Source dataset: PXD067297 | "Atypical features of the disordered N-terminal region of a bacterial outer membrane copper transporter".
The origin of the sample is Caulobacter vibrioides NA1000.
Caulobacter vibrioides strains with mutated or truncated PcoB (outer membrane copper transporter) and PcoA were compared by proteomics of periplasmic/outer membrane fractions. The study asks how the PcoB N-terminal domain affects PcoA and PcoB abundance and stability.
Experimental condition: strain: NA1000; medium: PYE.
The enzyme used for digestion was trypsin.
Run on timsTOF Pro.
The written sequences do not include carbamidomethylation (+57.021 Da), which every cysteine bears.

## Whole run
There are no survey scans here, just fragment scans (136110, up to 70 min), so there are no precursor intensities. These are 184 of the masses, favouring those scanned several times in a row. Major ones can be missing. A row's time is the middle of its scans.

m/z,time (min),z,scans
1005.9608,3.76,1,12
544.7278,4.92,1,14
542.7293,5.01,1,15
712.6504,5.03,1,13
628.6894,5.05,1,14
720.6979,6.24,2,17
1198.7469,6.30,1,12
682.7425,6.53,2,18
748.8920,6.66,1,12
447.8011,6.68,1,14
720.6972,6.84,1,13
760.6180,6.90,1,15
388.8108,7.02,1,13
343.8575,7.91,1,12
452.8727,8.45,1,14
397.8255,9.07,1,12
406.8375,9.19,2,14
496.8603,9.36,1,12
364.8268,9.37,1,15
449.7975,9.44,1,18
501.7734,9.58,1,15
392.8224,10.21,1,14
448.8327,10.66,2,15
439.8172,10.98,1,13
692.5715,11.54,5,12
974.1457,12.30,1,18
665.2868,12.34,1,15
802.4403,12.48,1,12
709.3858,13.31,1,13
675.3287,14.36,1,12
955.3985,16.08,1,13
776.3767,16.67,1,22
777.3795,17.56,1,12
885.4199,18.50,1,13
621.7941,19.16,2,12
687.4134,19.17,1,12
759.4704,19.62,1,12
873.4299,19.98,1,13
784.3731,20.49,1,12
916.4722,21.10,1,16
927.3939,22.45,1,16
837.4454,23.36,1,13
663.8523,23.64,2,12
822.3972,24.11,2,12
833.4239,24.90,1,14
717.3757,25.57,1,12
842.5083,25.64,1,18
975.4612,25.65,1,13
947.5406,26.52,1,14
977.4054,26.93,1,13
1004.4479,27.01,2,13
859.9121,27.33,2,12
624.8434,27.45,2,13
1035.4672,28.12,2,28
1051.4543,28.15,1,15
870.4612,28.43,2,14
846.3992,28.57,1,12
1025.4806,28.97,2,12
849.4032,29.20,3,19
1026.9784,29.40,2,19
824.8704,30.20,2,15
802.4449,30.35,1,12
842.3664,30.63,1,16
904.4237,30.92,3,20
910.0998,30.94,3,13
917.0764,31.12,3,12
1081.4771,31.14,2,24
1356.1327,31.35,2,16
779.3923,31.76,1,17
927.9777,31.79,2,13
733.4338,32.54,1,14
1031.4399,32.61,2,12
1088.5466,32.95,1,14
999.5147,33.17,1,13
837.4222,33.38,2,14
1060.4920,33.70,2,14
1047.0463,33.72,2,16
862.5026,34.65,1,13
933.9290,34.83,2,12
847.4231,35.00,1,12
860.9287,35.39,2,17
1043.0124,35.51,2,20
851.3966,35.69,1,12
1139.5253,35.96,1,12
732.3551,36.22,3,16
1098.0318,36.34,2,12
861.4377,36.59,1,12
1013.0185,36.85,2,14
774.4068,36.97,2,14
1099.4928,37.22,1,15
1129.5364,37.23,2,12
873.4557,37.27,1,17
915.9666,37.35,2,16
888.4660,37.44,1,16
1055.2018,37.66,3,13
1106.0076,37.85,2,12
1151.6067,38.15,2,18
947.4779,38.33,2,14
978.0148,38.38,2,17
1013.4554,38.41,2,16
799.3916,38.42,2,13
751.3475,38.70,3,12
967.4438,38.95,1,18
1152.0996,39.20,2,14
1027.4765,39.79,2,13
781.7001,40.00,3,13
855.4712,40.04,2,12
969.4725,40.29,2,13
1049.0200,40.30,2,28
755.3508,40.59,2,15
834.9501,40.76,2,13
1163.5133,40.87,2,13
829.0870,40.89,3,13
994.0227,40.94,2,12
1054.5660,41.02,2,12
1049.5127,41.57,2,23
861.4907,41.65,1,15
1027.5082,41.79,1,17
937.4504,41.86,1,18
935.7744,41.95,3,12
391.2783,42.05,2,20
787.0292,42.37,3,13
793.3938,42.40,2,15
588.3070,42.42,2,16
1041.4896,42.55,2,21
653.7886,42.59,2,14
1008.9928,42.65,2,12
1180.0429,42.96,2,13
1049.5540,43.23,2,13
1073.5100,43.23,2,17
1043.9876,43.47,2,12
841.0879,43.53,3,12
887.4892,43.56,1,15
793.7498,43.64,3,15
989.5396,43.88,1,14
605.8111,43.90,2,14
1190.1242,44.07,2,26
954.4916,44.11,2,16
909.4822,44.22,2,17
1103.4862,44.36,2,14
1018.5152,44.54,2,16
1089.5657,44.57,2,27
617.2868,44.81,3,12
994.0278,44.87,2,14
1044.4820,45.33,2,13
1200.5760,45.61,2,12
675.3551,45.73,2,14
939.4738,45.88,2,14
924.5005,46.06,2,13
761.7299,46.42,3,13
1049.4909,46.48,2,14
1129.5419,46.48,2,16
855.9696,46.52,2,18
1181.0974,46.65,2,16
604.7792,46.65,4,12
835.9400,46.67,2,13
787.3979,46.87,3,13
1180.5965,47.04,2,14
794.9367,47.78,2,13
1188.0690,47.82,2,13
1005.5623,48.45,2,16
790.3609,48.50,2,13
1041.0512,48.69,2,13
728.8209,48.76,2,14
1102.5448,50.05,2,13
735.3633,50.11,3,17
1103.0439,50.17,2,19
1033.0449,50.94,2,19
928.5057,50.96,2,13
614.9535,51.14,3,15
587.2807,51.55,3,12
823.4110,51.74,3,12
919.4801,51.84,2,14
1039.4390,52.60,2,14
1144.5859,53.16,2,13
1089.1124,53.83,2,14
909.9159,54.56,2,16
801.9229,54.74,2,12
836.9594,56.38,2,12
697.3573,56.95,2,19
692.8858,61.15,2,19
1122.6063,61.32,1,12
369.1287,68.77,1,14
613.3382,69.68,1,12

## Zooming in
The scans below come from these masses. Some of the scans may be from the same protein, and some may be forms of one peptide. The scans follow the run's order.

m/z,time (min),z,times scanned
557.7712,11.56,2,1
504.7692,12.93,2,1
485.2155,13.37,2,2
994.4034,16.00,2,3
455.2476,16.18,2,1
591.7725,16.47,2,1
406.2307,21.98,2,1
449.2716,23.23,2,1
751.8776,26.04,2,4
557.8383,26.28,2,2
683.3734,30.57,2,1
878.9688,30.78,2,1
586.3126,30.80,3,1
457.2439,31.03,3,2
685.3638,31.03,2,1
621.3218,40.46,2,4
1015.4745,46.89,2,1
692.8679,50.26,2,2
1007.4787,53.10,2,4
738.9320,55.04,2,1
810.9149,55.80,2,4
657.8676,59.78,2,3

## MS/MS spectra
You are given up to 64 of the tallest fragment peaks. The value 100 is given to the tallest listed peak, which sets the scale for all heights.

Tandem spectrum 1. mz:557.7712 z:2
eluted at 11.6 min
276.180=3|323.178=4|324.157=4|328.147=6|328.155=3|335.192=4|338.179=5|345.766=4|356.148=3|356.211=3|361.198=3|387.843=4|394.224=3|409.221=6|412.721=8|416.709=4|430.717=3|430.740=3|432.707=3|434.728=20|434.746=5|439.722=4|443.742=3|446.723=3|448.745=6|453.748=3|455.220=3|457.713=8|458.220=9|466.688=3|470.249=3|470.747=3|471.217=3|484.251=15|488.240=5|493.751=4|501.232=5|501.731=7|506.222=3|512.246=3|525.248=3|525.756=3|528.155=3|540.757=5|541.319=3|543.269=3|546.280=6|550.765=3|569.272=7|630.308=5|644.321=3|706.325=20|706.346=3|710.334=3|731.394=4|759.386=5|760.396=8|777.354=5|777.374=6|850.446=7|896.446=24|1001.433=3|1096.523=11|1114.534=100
Proposed peptides:
1) LSHAHGGVHAE: 99%
Source protein: dTDP-4-dehydrorhamnose reductase (CCNA_01198, A0A0H3C6R2)
Fragment assignments: 455.220 -> y4 | 512.246 -> y5 | 569.272 -> y6 | 706.325 -> y7 | 777.374 -> y8 | 457.713 -> y9^2 | 501.232 -> y10^2 | 338.179 -> b3 | 409.221 -> b4 | 546.280 -> b5 | 759.386 -> b8 | 896.446 -> b9 | 484.251 -> b10^2 | 439.722 -> b9-H2O^2 | 731.394 -> a8 | 1114.534 -> p

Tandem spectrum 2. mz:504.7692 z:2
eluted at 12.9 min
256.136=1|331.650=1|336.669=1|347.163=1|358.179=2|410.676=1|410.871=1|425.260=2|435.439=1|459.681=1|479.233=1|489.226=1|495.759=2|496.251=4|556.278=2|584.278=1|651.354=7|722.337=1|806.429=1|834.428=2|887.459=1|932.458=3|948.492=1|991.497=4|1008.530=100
Proposed peptides:
1) NSRPEHIR: 35%
Source protein: Aldo/keto reductase family protein (CCNA_03097, A0A0H3CCD3), if the peptide is right
Fragment assignments: 425.260 -> y3 | 651.354 -> y5 | 358.179 -> b3 | 584.278 -> b5 | 834.428 -> b7 | 556.278 -> a5 | 806.429 -> a7 | 495.759 -> p-H2O^2 | 496.251 -> p-NH3^2 | 1008.530 -> p

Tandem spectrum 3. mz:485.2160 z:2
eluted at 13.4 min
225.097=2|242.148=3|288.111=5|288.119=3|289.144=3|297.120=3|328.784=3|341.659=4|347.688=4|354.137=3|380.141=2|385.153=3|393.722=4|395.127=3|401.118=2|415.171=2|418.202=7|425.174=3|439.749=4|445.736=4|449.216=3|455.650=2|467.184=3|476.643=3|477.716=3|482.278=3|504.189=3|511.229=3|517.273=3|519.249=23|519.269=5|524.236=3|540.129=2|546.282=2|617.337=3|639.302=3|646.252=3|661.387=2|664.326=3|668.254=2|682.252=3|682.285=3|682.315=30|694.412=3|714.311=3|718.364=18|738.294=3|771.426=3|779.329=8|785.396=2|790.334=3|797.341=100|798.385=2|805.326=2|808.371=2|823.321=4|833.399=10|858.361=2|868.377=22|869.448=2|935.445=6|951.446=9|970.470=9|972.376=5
Proposed peptides:
1) TADYTNER: 99%
Source protein: MarR-family transcriptional regulator (CCNA_00939, A0A0H3C601)
Fragment assignments: 418.202 -> y3 | 519.249 -> y4 | 682.315 -> y5 | 341.659 -> y5^2 | 797.341 -> y6 | 868.377 -> y7 | 288.119 -> b3 | 779.329 -> y6-H2O | 380.141 -> internal DYT

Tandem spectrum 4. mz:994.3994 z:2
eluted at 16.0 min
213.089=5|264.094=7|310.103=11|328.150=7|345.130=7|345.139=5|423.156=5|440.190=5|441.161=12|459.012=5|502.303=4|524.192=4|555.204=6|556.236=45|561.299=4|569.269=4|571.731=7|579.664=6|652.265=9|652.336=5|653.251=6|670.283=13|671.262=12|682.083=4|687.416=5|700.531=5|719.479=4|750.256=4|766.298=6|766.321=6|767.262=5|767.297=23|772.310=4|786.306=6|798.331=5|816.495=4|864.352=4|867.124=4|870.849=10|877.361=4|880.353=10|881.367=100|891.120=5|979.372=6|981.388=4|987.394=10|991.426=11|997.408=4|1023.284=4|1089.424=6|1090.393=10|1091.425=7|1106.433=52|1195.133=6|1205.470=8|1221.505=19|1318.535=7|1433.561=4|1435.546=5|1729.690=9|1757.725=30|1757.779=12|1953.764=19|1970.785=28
Proposed peptides: unassigned

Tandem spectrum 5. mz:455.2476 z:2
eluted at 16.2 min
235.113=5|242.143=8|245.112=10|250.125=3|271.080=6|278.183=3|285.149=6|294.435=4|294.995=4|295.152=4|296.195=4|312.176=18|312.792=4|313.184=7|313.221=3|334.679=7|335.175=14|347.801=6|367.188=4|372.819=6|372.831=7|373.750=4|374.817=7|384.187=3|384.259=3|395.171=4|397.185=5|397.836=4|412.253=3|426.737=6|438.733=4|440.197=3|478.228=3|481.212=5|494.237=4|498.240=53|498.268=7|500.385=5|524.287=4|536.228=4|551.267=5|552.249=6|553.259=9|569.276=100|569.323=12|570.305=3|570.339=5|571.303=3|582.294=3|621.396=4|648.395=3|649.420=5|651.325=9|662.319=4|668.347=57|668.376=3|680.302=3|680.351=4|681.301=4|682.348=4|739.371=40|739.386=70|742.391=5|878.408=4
Proposed peptides:
1) GLAVAGEHR: 99%
Source protein: TonB accessory protein exbB (exbB, A0A0H3CAE9)
Fragment assignments: 312.176 -> y2 | 498.240 -> y4 | 569.276 -> y5 | 285.149 -> y5^2 | 668.347 -> y6 | 334.679 -> y6^2 | 739.386 -> y7 | 426.737 -> y8^2 | 412.253 -> b5 | 295.152 -> y2-NH3 | 481.212 -> y4-NH3 | 551.267 -> y5-H2O | 552.249 -> y5-NH3 | 651.325 -> y6-NH3 | 384.259 -> a5

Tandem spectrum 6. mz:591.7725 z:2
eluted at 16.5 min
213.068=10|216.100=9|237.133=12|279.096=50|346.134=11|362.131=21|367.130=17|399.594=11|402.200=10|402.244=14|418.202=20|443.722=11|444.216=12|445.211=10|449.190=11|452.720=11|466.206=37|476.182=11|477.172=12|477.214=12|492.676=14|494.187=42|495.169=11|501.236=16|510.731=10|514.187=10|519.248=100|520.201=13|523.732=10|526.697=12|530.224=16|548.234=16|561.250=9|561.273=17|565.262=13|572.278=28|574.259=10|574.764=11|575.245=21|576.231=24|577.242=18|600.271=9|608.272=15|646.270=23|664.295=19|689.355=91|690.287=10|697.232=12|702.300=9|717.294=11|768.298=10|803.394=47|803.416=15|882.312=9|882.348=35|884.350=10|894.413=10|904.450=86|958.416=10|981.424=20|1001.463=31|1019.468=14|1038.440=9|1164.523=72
Proposed peptides: no peptide assigned

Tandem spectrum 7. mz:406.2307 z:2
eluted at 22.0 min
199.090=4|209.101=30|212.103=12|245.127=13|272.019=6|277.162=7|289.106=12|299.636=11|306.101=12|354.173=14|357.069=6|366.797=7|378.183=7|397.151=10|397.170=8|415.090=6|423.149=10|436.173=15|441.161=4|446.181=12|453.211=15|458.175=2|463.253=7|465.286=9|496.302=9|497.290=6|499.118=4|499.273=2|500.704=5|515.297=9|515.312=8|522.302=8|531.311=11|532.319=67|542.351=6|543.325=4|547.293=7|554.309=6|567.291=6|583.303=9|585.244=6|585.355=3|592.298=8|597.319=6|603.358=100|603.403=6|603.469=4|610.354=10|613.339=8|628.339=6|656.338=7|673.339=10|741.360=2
Proposed peptides: no peptide assigned

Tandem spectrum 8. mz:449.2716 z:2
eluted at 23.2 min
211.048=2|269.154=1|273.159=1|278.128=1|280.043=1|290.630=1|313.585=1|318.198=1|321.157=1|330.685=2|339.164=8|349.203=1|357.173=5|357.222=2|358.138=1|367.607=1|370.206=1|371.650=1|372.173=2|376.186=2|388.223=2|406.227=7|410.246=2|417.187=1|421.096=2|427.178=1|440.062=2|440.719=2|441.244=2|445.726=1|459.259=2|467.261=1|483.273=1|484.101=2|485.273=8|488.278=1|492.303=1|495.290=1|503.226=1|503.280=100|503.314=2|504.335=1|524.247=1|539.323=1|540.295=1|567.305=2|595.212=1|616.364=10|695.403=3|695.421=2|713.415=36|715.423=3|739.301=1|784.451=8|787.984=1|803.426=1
Proposed peptides:
1) IAPIPGTTK: 99%
Source protein: Aldo/keto reductase family protein (CCNA_03097, A0A0H3CCD3)
Fragment assignments: 349.203 -> y3 | 406.227 -> y4 | 503.280 -> y5 | 616.364 -> y6 | 713.415 -> y7 | 784.451 -> y8 | 485.273 -> y5-H2O | 695.403 -> y7-H2O | 357.173 -> internal PGTT

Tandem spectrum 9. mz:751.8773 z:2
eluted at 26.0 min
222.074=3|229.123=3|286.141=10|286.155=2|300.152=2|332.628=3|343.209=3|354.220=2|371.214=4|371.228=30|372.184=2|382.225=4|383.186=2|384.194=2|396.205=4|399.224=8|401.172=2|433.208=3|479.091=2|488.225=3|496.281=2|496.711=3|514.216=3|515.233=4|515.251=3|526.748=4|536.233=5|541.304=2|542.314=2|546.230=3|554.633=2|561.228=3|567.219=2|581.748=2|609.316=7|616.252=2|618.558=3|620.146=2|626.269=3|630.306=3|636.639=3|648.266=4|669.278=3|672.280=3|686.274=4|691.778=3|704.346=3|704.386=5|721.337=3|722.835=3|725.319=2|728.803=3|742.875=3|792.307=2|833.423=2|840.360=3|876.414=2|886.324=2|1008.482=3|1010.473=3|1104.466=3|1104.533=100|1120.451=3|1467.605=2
Proposed peptides:
1) VEGIPSSEYPTPAR: 99%
Source protein: dTDP-4-dehydrorhamnose reductase (CCNA_01198, A0A0H3C6R2)
Fragment assignments: 343.209 -> y3 | 541.304 -> y5 | 704.386 -> y6 | 833.423 -> y7 | 1104.533 -> y10 | 609.316 -> y11^2 | 286.141 -> b3 | 399.224 -> b4 | 496.281 -> b5 | 371.228 -> a4 | 742.875 -> p-H2O^2 | 401.172 -> internal PSSE

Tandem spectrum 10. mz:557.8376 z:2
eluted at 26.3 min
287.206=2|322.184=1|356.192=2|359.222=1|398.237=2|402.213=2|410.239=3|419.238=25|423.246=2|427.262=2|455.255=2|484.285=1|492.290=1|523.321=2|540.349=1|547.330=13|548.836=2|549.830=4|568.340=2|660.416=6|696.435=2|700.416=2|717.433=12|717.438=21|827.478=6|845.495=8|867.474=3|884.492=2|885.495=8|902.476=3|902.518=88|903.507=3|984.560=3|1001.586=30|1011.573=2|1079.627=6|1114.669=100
Proposed peptides:
1) LVGQGLKPFR: 99%
Source protein: Aldo/keto reductase family protein (CCNA_03097, A0A0H3CCD3)
Fragment assignments: 322.184 -> y2 | 419.238 -> y3 | 547.330 -> y4 | 660.416 -> y5 | 717.438 -> y6 | 359.222 -> y6^2 | 845.495 -> y7 | 423.246 -> y7^2 | 902.518 -> y8 | 1001.586 -> y9 | 398.237 -> b4 | 455.255 -> b5 | 568.340 -> b6 | 696.435 -> b7 | 402.213 -> y3-NH3 | 700.416 -> y6-NH3 | 885.495 -> y8-NH3 | 984.560 -> y9-NH3 | 427.262 -> a5 | 540.349 -> a6 | 548.836 -> p-H2O^2 | 1114.669 -> p | 356.192 -> internal GQGL

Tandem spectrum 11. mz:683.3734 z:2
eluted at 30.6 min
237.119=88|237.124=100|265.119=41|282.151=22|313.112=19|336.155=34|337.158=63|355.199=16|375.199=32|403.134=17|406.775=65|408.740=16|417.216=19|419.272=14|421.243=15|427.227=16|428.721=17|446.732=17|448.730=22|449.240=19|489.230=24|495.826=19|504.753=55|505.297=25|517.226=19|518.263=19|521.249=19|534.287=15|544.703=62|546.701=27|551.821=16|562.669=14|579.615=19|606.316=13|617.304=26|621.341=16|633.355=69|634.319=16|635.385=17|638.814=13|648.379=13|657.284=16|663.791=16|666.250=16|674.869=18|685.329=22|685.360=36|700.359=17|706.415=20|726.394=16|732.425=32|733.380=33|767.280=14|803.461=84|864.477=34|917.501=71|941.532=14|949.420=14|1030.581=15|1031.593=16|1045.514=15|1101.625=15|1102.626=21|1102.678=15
Proposed peptides:
1) TYAINAVQSSLAK: 99%
Source protein: TonB accessory protein exbB (exbB, A0A0H3CAE9)
Fragment assignments: 505.297 -> y5 | 633.355 -> y6 | 732.425 -> y7 | 803.461 -> y8 | 917.501 -> y9 | 1030.581 -> y10 | 1101.625 -> y11 | 265.119 -> b2 | 336.155 -> b3 | 449.240 -> b4 | 634.319 -> b6 | 733.380 -> b7 | 237.124 -> a2 | 421.243 -> a4 | 1031.593 -> y10 M+1

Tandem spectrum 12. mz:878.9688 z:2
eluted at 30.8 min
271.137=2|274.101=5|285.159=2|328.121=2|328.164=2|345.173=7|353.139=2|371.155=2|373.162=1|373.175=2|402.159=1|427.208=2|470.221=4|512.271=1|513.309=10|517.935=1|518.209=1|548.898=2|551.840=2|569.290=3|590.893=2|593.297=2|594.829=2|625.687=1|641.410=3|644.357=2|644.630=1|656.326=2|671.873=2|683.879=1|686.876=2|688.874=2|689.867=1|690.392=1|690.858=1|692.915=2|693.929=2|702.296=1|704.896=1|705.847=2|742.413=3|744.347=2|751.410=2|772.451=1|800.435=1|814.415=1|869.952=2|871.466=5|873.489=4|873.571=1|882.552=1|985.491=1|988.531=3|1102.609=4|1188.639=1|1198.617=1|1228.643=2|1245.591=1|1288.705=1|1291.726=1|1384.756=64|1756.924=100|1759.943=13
Proposed peptides:
1) ASDVPVSIDTMKPAVAR: 99%
Source protein: Dihydropteroate synthase (CCNA_03332, A0A0H3CCU6)
Fragment assignments: 513.309 -> y5 | 641.410 -> y6 | 772.451 -> y7 | 873.489 -> y8 | 988.531 -> y9 | 1188.639 -> y11 | 594.829 -> y11^2 | 644.357 -> y12^2 | 1384.756 -> y13 | 742.413 -> y14^2 | 274.101 -> b3 | 373.175 -> b4 | 470.221 -> b5 | 569.290 -> b6 | 656.326 -> b7 | 985.491 -> b10 | 683.879 -> y13-H2O^2 | 751.410 -> b8-H2O | 345.173 -> a4 | 869.952 -> p-H2O^2 | 1756.924 -> p | 512.271 -> internal PVSID

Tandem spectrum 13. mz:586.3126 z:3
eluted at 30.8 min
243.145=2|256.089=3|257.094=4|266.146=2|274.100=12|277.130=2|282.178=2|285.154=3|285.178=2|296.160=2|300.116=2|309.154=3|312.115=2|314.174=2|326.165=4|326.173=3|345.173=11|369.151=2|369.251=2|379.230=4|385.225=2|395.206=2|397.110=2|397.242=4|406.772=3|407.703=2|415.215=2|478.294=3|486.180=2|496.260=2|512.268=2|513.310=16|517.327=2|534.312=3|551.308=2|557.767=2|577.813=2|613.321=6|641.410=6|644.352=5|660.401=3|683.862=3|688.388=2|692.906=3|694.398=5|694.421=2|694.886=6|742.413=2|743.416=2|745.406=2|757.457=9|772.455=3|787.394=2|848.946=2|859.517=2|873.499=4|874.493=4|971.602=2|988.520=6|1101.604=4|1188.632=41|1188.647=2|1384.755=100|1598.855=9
Same neutral mass as scan 12, at another charge and at about the same time. The peaks in common include scan 12's y6, y7, y8, y9, y11, y12^2, y13 and y14^2.
Proposed peptides:
1) ASDVPVSIDTMKPAVAR: 99%
Source protein: Dihydropteroate synthase (CCNA_03332, A0A0H3CCU6)
Fragment assignments: 513.310 -> y5 | 641.410 -> y6 | 772.455 -> y7 | 873.499 -> y8 | 988.520 -> y9 | 1101.604 -> y10 | 551.308 -> y10^2 | 1188.647 -> y11 | 644.352 -> y12^2 | 1384.755 -> y13 | 742.413 -> y14^2 | 1598.855 -> y15 | 274.100 -> b3 | 256.089 -> b3-H2O | 397.242 -> internal PVSI | 415.215 -> internal VSID | 512.268 -> internal PVSID

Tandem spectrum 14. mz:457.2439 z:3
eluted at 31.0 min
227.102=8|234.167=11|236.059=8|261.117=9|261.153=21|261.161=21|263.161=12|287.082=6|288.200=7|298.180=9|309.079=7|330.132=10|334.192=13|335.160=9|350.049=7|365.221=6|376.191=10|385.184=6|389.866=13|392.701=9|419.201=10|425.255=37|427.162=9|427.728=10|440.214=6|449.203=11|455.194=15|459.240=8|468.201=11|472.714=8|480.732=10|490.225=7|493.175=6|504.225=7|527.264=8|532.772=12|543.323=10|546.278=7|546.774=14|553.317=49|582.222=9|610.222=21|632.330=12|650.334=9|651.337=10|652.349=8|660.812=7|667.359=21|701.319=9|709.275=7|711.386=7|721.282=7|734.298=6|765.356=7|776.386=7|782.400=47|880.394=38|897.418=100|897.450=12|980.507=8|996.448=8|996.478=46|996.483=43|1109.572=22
Proposed peptides:
1) FLLVDDNQHIR: 99%
Source protein: Single domain receiver protein CleC (cleC, A0A0H3CBT5)
Fragment assignments: 288.200 -> y2 | 425.255 -> y3 | 553.317 -> y4 | 667.359 -> y5 | 782.400 -> y6 | 897.418 -> y7 | 996.483 -> y8 | 1109.572 -> y9 | 261.161 -> b2 | 650.334 -> y5-NH3 | 765.356 -> y6-NH3 | 880.394 -> y7-NH3 | 440.214 -> y7-H2O^2 | 490.225 -> y8-NH3^2 | 546.278 -> y9-H2O^2 | 546.774 -> y9-NH3^2

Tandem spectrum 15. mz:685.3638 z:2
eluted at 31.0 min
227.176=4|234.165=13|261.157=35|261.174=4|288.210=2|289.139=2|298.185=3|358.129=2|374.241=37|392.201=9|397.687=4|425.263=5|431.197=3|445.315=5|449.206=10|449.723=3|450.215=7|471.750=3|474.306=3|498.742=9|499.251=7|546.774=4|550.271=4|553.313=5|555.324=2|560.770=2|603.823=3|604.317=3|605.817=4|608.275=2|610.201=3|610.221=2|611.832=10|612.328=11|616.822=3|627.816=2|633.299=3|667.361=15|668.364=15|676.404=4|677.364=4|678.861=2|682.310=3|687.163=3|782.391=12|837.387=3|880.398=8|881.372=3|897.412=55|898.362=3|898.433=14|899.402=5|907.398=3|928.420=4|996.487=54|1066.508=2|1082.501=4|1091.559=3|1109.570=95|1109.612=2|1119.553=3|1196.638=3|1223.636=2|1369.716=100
Same neutral mass as scan 14, in a different charge state and at about the same time. Shared peaks include scan 14's b2, y3, y4, y5, y6, y7, y8 and y9.
Proposed peptides:
1) FLLVDDNQHIR: 99%
Source protein: Single domain receiver protein CleC (cleC, A0A0H3CBT5)
Fragment assignments: 425.263 -> y3 | 553.313 -> y4 | 667.361 -> y5 | 782.391 -> y6 | 897.412 -> y7 | 449.206 -> y7^2 | 996.487 -> y8 | 498.742 -> y8^2 | 1109.570 -> y9 | 611.832 -> y10^2 | 261.157 -> b2 | 374.241 -> b3 | 880.398 -> y7-NH3 | 1091.559 -> y9-H2O | 546.774 -> y9-NH3^2 | 1369.716 -> p | 227.176 -> internal LL | 612.328 -> y10^2 M+1

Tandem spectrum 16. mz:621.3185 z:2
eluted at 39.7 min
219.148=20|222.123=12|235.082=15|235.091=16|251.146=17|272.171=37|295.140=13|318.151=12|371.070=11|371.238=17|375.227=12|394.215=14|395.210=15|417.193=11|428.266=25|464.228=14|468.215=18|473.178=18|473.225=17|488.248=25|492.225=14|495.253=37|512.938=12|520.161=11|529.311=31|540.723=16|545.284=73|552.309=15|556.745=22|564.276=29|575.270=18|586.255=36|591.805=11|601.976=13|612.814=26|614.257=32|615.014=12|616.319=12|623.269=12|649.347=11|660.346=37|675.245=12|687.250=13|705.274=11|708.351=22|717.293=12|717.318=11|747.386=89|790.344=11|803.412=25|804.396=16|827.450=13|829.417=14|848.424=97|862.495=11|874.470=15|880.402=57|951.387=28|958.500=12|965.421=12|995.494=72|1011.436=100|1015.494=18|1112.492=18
Proposed peptides:
1) VFFTSMTGVPR: 99%
Source protein: Glutamine synthetase (glnA3, A0A0H3CCN7)
Fragment assignments: 272.171 -> y2 | 371.238 -> y3 | 428.266 -> y4 | 529.311 -> y5 | 660.346 -> y6 | 747.386 -> y7 | 848.424 -> y8 | 995.494 -> y9 | 394.215 -> b3 | 495.253 -> b4 | 564.276 -> b5-H2O | 219.148 -> a2 | 612.814 -> p-NH3^2

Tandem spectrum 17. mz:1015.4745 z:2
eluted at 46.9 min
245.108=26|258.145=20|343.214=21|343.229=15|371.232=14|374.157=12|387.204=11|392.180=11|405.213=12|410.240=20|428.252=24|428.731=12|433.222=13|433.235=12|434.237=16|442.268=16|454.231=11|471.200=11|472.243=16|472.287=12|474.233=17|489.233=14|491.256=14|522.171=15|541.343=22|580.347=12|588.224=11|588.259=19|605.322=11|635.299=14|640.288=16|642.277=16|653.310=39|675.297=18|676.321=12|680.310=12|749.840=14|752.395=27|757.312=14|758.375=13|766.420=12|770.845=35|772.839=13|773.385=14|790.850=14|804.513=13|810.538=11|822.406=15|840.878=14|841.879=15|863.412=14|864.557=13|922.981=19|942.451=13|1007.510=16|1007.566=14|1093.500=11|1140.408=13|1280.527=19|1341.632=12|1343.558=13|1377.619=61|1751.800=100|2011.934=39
Proposed peptides:
1) VSAIGLGCM(ox)GMGQVYGTALE: 50%
2) VSAIGLGCMGM(ox)GQVYGTALE: 40%
The fragments leave the site open.
Source protein: Aldo/keto reductase family protein (CCNA_03097, A0A0H3CCD3)
Fragment assignments (first sequence): 433.235 -> y4 | 653.310 -> y6 | 752.395 -> y7 | 258.145 -> b3 | 371.232 -> b4 | 428.252 -> b5 | 541.343 -> b6 | 758.375 -> b8 | 1093.500 -> b11 | 1377.619 -> b14 | 472.243 -> y5-H2O | 635.299 -> y6-H2O | 863.412 -> y8-NH3 | 410.240 -> b5-H2O | 580.347 -> b7-H2O | 1751.800 -> b18-H2O

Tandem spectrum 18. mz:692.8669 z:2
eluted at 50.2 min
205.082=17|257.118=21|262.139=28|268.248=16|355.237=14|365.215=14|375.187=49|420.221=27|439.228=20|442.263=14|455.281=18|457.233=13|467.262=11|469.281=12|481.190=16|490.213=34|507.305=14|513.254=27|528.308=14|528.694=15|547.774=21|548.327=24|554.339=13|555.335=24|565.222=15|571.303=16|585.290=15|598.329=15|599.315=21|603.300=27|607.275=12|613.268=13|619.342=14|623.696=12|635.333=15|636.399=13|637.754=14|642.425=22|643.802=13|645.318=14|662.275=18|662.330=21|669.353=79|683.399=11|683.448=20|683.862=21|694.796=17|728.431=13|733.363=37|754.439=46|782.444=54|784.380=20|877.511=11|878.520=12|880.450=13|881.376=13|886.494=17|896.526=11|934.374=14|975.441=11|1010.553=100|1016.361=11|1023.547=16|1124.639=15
Proposed peptides:
1) LIAQGADILDIGGE: 90%
Source protein: Dihydropteroate synthase (CCNA_03332, A0A0H3CCU6)
Fragment assignments: 205.082 -> y2 | 375.187 -> y4 | 490.213 -> y5 | 603.300 -> y6 | 554.339 -> b6 | 669.353 -> b7 | 782.444 -> b8 | 1010.553 -> b10 | 585.290 -> y6-H2O | 877.511 -> b9-H2O | 683.862 -> p-H2O^2 | 457.233 -> internal DILD | 878.520 -> b9-H2O M+1

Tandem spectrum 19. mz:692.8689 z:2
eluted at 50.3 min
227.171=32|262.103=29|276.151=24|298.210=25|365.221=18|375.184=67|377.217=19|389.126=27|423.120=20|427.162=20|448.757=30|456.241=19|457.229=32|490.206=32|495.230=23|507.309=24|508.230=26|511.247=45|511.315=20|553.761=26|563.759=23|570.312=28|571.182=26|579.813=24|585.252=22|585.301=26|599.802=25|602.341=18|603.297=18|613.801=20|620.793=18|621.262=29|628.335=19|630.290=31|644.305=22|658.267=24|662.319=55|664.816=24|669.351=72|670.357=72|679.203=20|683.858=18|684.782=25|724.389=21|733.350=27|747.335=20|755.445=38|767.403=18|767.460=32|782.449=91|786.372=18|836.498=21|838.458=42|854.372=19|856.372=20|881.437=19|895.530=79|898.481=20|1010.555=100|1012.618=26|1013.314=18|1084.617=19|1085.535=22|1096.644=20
Same precursor as scan 18 and at about the same time. Shared peaks include that scan's b7, b8, b10, y4, y5 and y6.
Proposed peptides:
1) LIAQGADILDIGGE: 99%
Source protein: Dihydropteroate synthase (CCNA_03332, A0A0H3CCU6)
Fragment assignments: 262.103 -> y3 | 375.184 -> y4 | 490.206 -> y5 | 603.297 -> y6 | 227.171 -> b2 | 298.210 -> b3 | 669.351 -> b7 | 782.449 -> b8 | 895.530 -> b9 | 1010.555 -> b10 | 683.858 -> p-H2O^2 | 457.229 -> internal DILD

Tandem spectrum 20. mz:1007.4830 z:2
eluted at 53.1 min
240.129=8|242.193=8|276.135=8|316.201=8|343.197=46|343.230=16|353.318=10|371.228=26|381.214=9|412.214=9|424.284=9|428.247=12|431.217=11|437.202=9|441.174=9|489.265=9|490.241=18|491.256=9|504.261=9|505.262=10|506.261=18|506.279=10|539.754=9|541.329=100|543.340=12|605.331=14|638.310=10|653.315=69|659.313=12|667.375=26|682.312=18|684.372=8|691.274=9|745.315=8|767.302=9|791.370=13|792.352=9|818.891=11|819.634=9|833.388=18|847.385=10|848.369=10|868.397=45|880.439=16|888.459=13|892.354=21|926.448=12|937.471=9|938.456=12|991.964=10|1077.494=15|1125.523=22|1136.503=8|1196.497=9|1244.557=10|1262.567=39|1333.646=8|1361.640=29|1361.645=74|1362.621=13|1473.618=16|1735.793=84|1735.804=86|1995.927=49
Proposed peptides:
1) VSAIGLGCMGMGQVYGTALE: 90%
Source protein: Aldo/keto reductase family protein (CCNA_03097, A0A0H3CCD3)
Fragment assignments: 653.315 -> y6 | 880.439 -> y8 | 937.471 -> y9 | 1125.523 -> y11 | 1473.618 -> y14 | 371.228 -> b4 | 428.247 -> b5 | 541.329 -> b6 | 1077.494 -> b11 | 1262.567 -> b13 | 1361.640 -> b14 | 1244.557 -> b13-H2O | 1735.793 -> b18-H2O | 1333.646 -> a14 | 343.197 -> internal GTAL

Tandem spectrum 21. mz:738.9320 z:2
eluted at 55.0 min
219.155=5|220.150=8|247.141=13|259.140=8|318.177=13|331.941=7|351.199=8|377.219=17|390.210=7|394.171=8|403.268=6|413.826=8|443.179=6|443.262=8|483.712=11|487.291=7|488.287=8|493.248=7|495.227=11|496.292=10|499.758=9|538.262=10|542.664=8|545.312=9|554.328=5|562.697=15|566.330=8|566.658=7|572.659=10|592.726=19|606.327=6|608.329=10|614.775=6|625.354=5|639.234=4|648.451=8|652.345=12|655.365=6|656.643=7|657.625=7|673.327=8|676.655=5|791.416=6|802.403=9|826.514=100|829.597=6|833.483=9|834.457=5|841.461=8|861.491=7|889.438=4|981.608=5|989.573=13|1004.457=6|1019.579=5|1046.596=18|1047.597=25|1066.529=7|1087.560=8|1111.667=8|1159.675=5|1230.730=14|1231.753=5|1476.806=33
Proposed peptides:
1) FVALGYPILLGASR: 99%
Source protein: Dihydropteroate synthase (CCNA_03332, A0A0H3CCU6)
Fragment assignments: 390.210 -> y4 | 826.514 -> y8 | 989.573 -> y9 | 1046.596 -> y10 | 1159.675 -> y11 | 1230.730 -> y12 | 247.141 -> b2 | 318.177 -> b3 | 488.287 -> b5 | 861.491 -> b8 | 487.291 -> internal YPIL

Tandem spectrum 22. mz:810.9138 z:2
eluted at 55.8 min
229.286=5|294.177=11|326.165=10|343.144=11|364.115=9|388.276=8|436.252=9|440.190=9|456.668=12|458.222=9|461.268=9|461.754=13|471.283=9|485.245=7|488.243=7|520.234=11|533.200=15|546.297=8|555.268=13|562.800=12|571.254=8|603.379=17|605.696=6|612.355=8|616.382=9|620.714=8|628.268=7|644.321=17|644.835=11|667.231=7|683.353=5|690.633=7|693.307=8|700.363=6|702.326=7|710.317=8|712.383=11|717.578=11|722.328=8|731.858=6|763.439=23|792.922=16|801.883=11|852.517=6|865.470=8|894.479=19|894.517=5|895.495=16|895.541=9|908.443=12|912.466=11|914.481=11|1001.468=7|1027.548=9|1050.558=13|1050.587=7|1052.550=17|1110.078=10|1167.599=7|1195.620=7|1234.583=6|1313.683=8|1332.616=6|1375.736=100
Proposed peptides:
1) MNPLDGVMFTQLVR: 99%
Source protein: Single domain receiver protein CleC (cleC, A0A0H3CBT5)
Fragment assignments: 616.382 -> y5 | 763.439 -> y6 | 894.479 -> y7 | 1050.587 -> y9 | 1375.736 -> y12 | 343.144 -> b3 | 571.254 -> b5 | 628.268 -> b6 | 1234.583 -> b11 | 710.317 -> b7-NH3

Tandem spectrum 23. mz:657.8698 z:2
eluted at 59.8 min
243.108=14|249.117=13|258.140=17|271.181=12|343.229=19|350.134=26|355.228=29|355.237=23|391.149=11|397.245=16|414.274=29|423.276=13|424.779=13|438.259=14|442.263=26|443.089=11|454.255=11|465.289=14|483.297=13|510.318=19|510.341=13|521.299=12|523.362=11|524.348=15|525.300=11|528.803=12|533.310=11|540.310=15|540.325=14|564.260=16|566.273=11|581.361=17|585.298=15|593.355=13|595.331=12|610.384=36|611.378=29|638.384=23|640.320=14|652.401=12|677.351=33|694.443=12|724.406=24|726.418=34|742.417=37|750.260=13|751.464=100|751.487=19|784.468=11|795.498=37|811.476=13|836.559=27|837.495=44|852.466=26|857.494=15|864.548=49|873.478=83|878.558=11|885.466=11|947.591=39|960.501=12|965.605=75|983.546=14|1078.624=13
Proposed peptides:
1) GLALSPVLLTMAE: 99%
Source protein: MarR-family transcriptional regulator (CCNA_00939, A0A0H3C601)
Fragment assignments: 350.134 -> y3 | 564.260 -> y5 | 677.351 -> y6 | 873.478 -> y8 | 960.501 -> y9 | 355.237 -> b4 | 442.263 -> b5 | 638.384 -> b7 | 751.464 -> b8 | 864.548 -> b9 | 965.605 -> b10 | 521.299 -> b6-H2O | 947.591 -> b10-H2O | 1078.624 -> b11-H2O | 610.384 -> a7 | 836.559 -> a9

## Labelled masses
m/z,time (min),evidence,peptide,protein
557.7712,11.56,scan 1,LSHAHGGVHAE,dTDP-4-dehydrorhamnose reductase (A0A0H3C6R2)
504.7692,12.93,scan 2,NSRPEHIR (only a guess),"Aldo/keto reductase family protein (A0A0H3CCD3), if the peptide is right"
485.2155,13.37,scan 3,TADYTNER,MarR-family transcriptional regulator (A0A0H3C601)
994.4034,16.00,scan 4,no label,-
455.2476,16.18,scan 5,GLAVAGEHR,exbB
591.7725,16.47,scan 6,no label,-
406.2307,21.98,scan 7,no label,-
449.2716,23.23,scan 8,IAPIPGTTK,Aldo/keto reductase family protein (A0A0H3CCD3)
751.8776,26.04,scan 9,VEGIPSSEYPTPAR,dTDP-4-dehydrorhamnose reductase (A0A0H3C6R2)
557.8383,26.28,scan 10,LVGQGLKPFR,Aldo/keto reductase family protein (A0A0H3CCD3)
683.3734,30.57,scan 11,TYAINAVQSSLAK,exbB
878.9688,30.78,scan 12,ASDVPVSIDTMKPAVAR,Dihydropteroate synthase (A0A0H3CCU6)
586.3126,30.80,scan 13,ASDVPVSIDTMKPAVAR,Dihydropteroate synthase (A0A0H3CCU6)
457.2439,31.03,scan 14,FLLVDDNQHIR,cleC
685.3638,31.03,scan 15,FLLVDDNQHIR,cleC
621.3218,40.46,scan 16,VFFTSMTGVPR,glnA3
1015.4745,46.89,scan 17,VSAIGLGCM(ox)GMGQVYGTALE (site uncertain),Aldo/keto reductase family protein (A0A0H3CCD3)
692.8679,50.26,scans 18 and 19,LIAQGADILDIGGE,Dihydropteroate synthase (A0A0H3CCU6)
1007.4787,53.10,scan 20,VSAIGLGCMGMGQVYGTALE,Aldo/keto reductase family protein (A0A0H3CCD3)
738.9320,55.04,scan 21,FVALGYPILLGASR,Dihydropteroate synthase (A0A0H3CCU6)
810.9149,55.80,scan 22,MNPLDGVMFTQLVR,cleC
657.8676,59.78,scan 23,GLALSPVLLTMAE,MarR-family transcriptional regulator (A0A0H3C601)

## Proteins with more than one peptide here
- Scans 1 and 9: 2 peptides of dTDP-4-dehydrorhamnose reductase (CCNA_01198, A0A0H3C6R2). These scans cover residues 235-259 of its 300 residues.
- Scans 3 and 23: 2 peptides of MarR-family transcriptional regulator (CCNA_00939, A0A0H3C601). These scans cover residues 4-11 and 87-99 of its 167 residues.
- Scans 5 and 11: 2 peptides of TonB accessory protein exbB (exbB, A0A0H3CAE9). These scans cover residues 170-178 and 186-198 of its 302 residues.
- Scans 8, 10, 17 and 20: 3 peptides of Aldo/keto reductase family protein (CCNA_03097, A0A0H3CCD3). These scans cover residues 12-31, 64-73 and 278-286 of its 333 residues. Scan 2 may belong here too.
- Scans 12, 13, 18, 19 and 21: 3 peptides of Dihydropteroate synthase (CCNA_03332, A0A0H3CCU6). These scans cover residues 39-52, 80-96 and 200-213 of its 274 residues.
- Scans 14, 15 and 22: 2 peptides of Single domain receiver protein CleC (cleC, A0A0H3CBT5). These scans cover residues 10-20 and 62-75 of its 172 residues.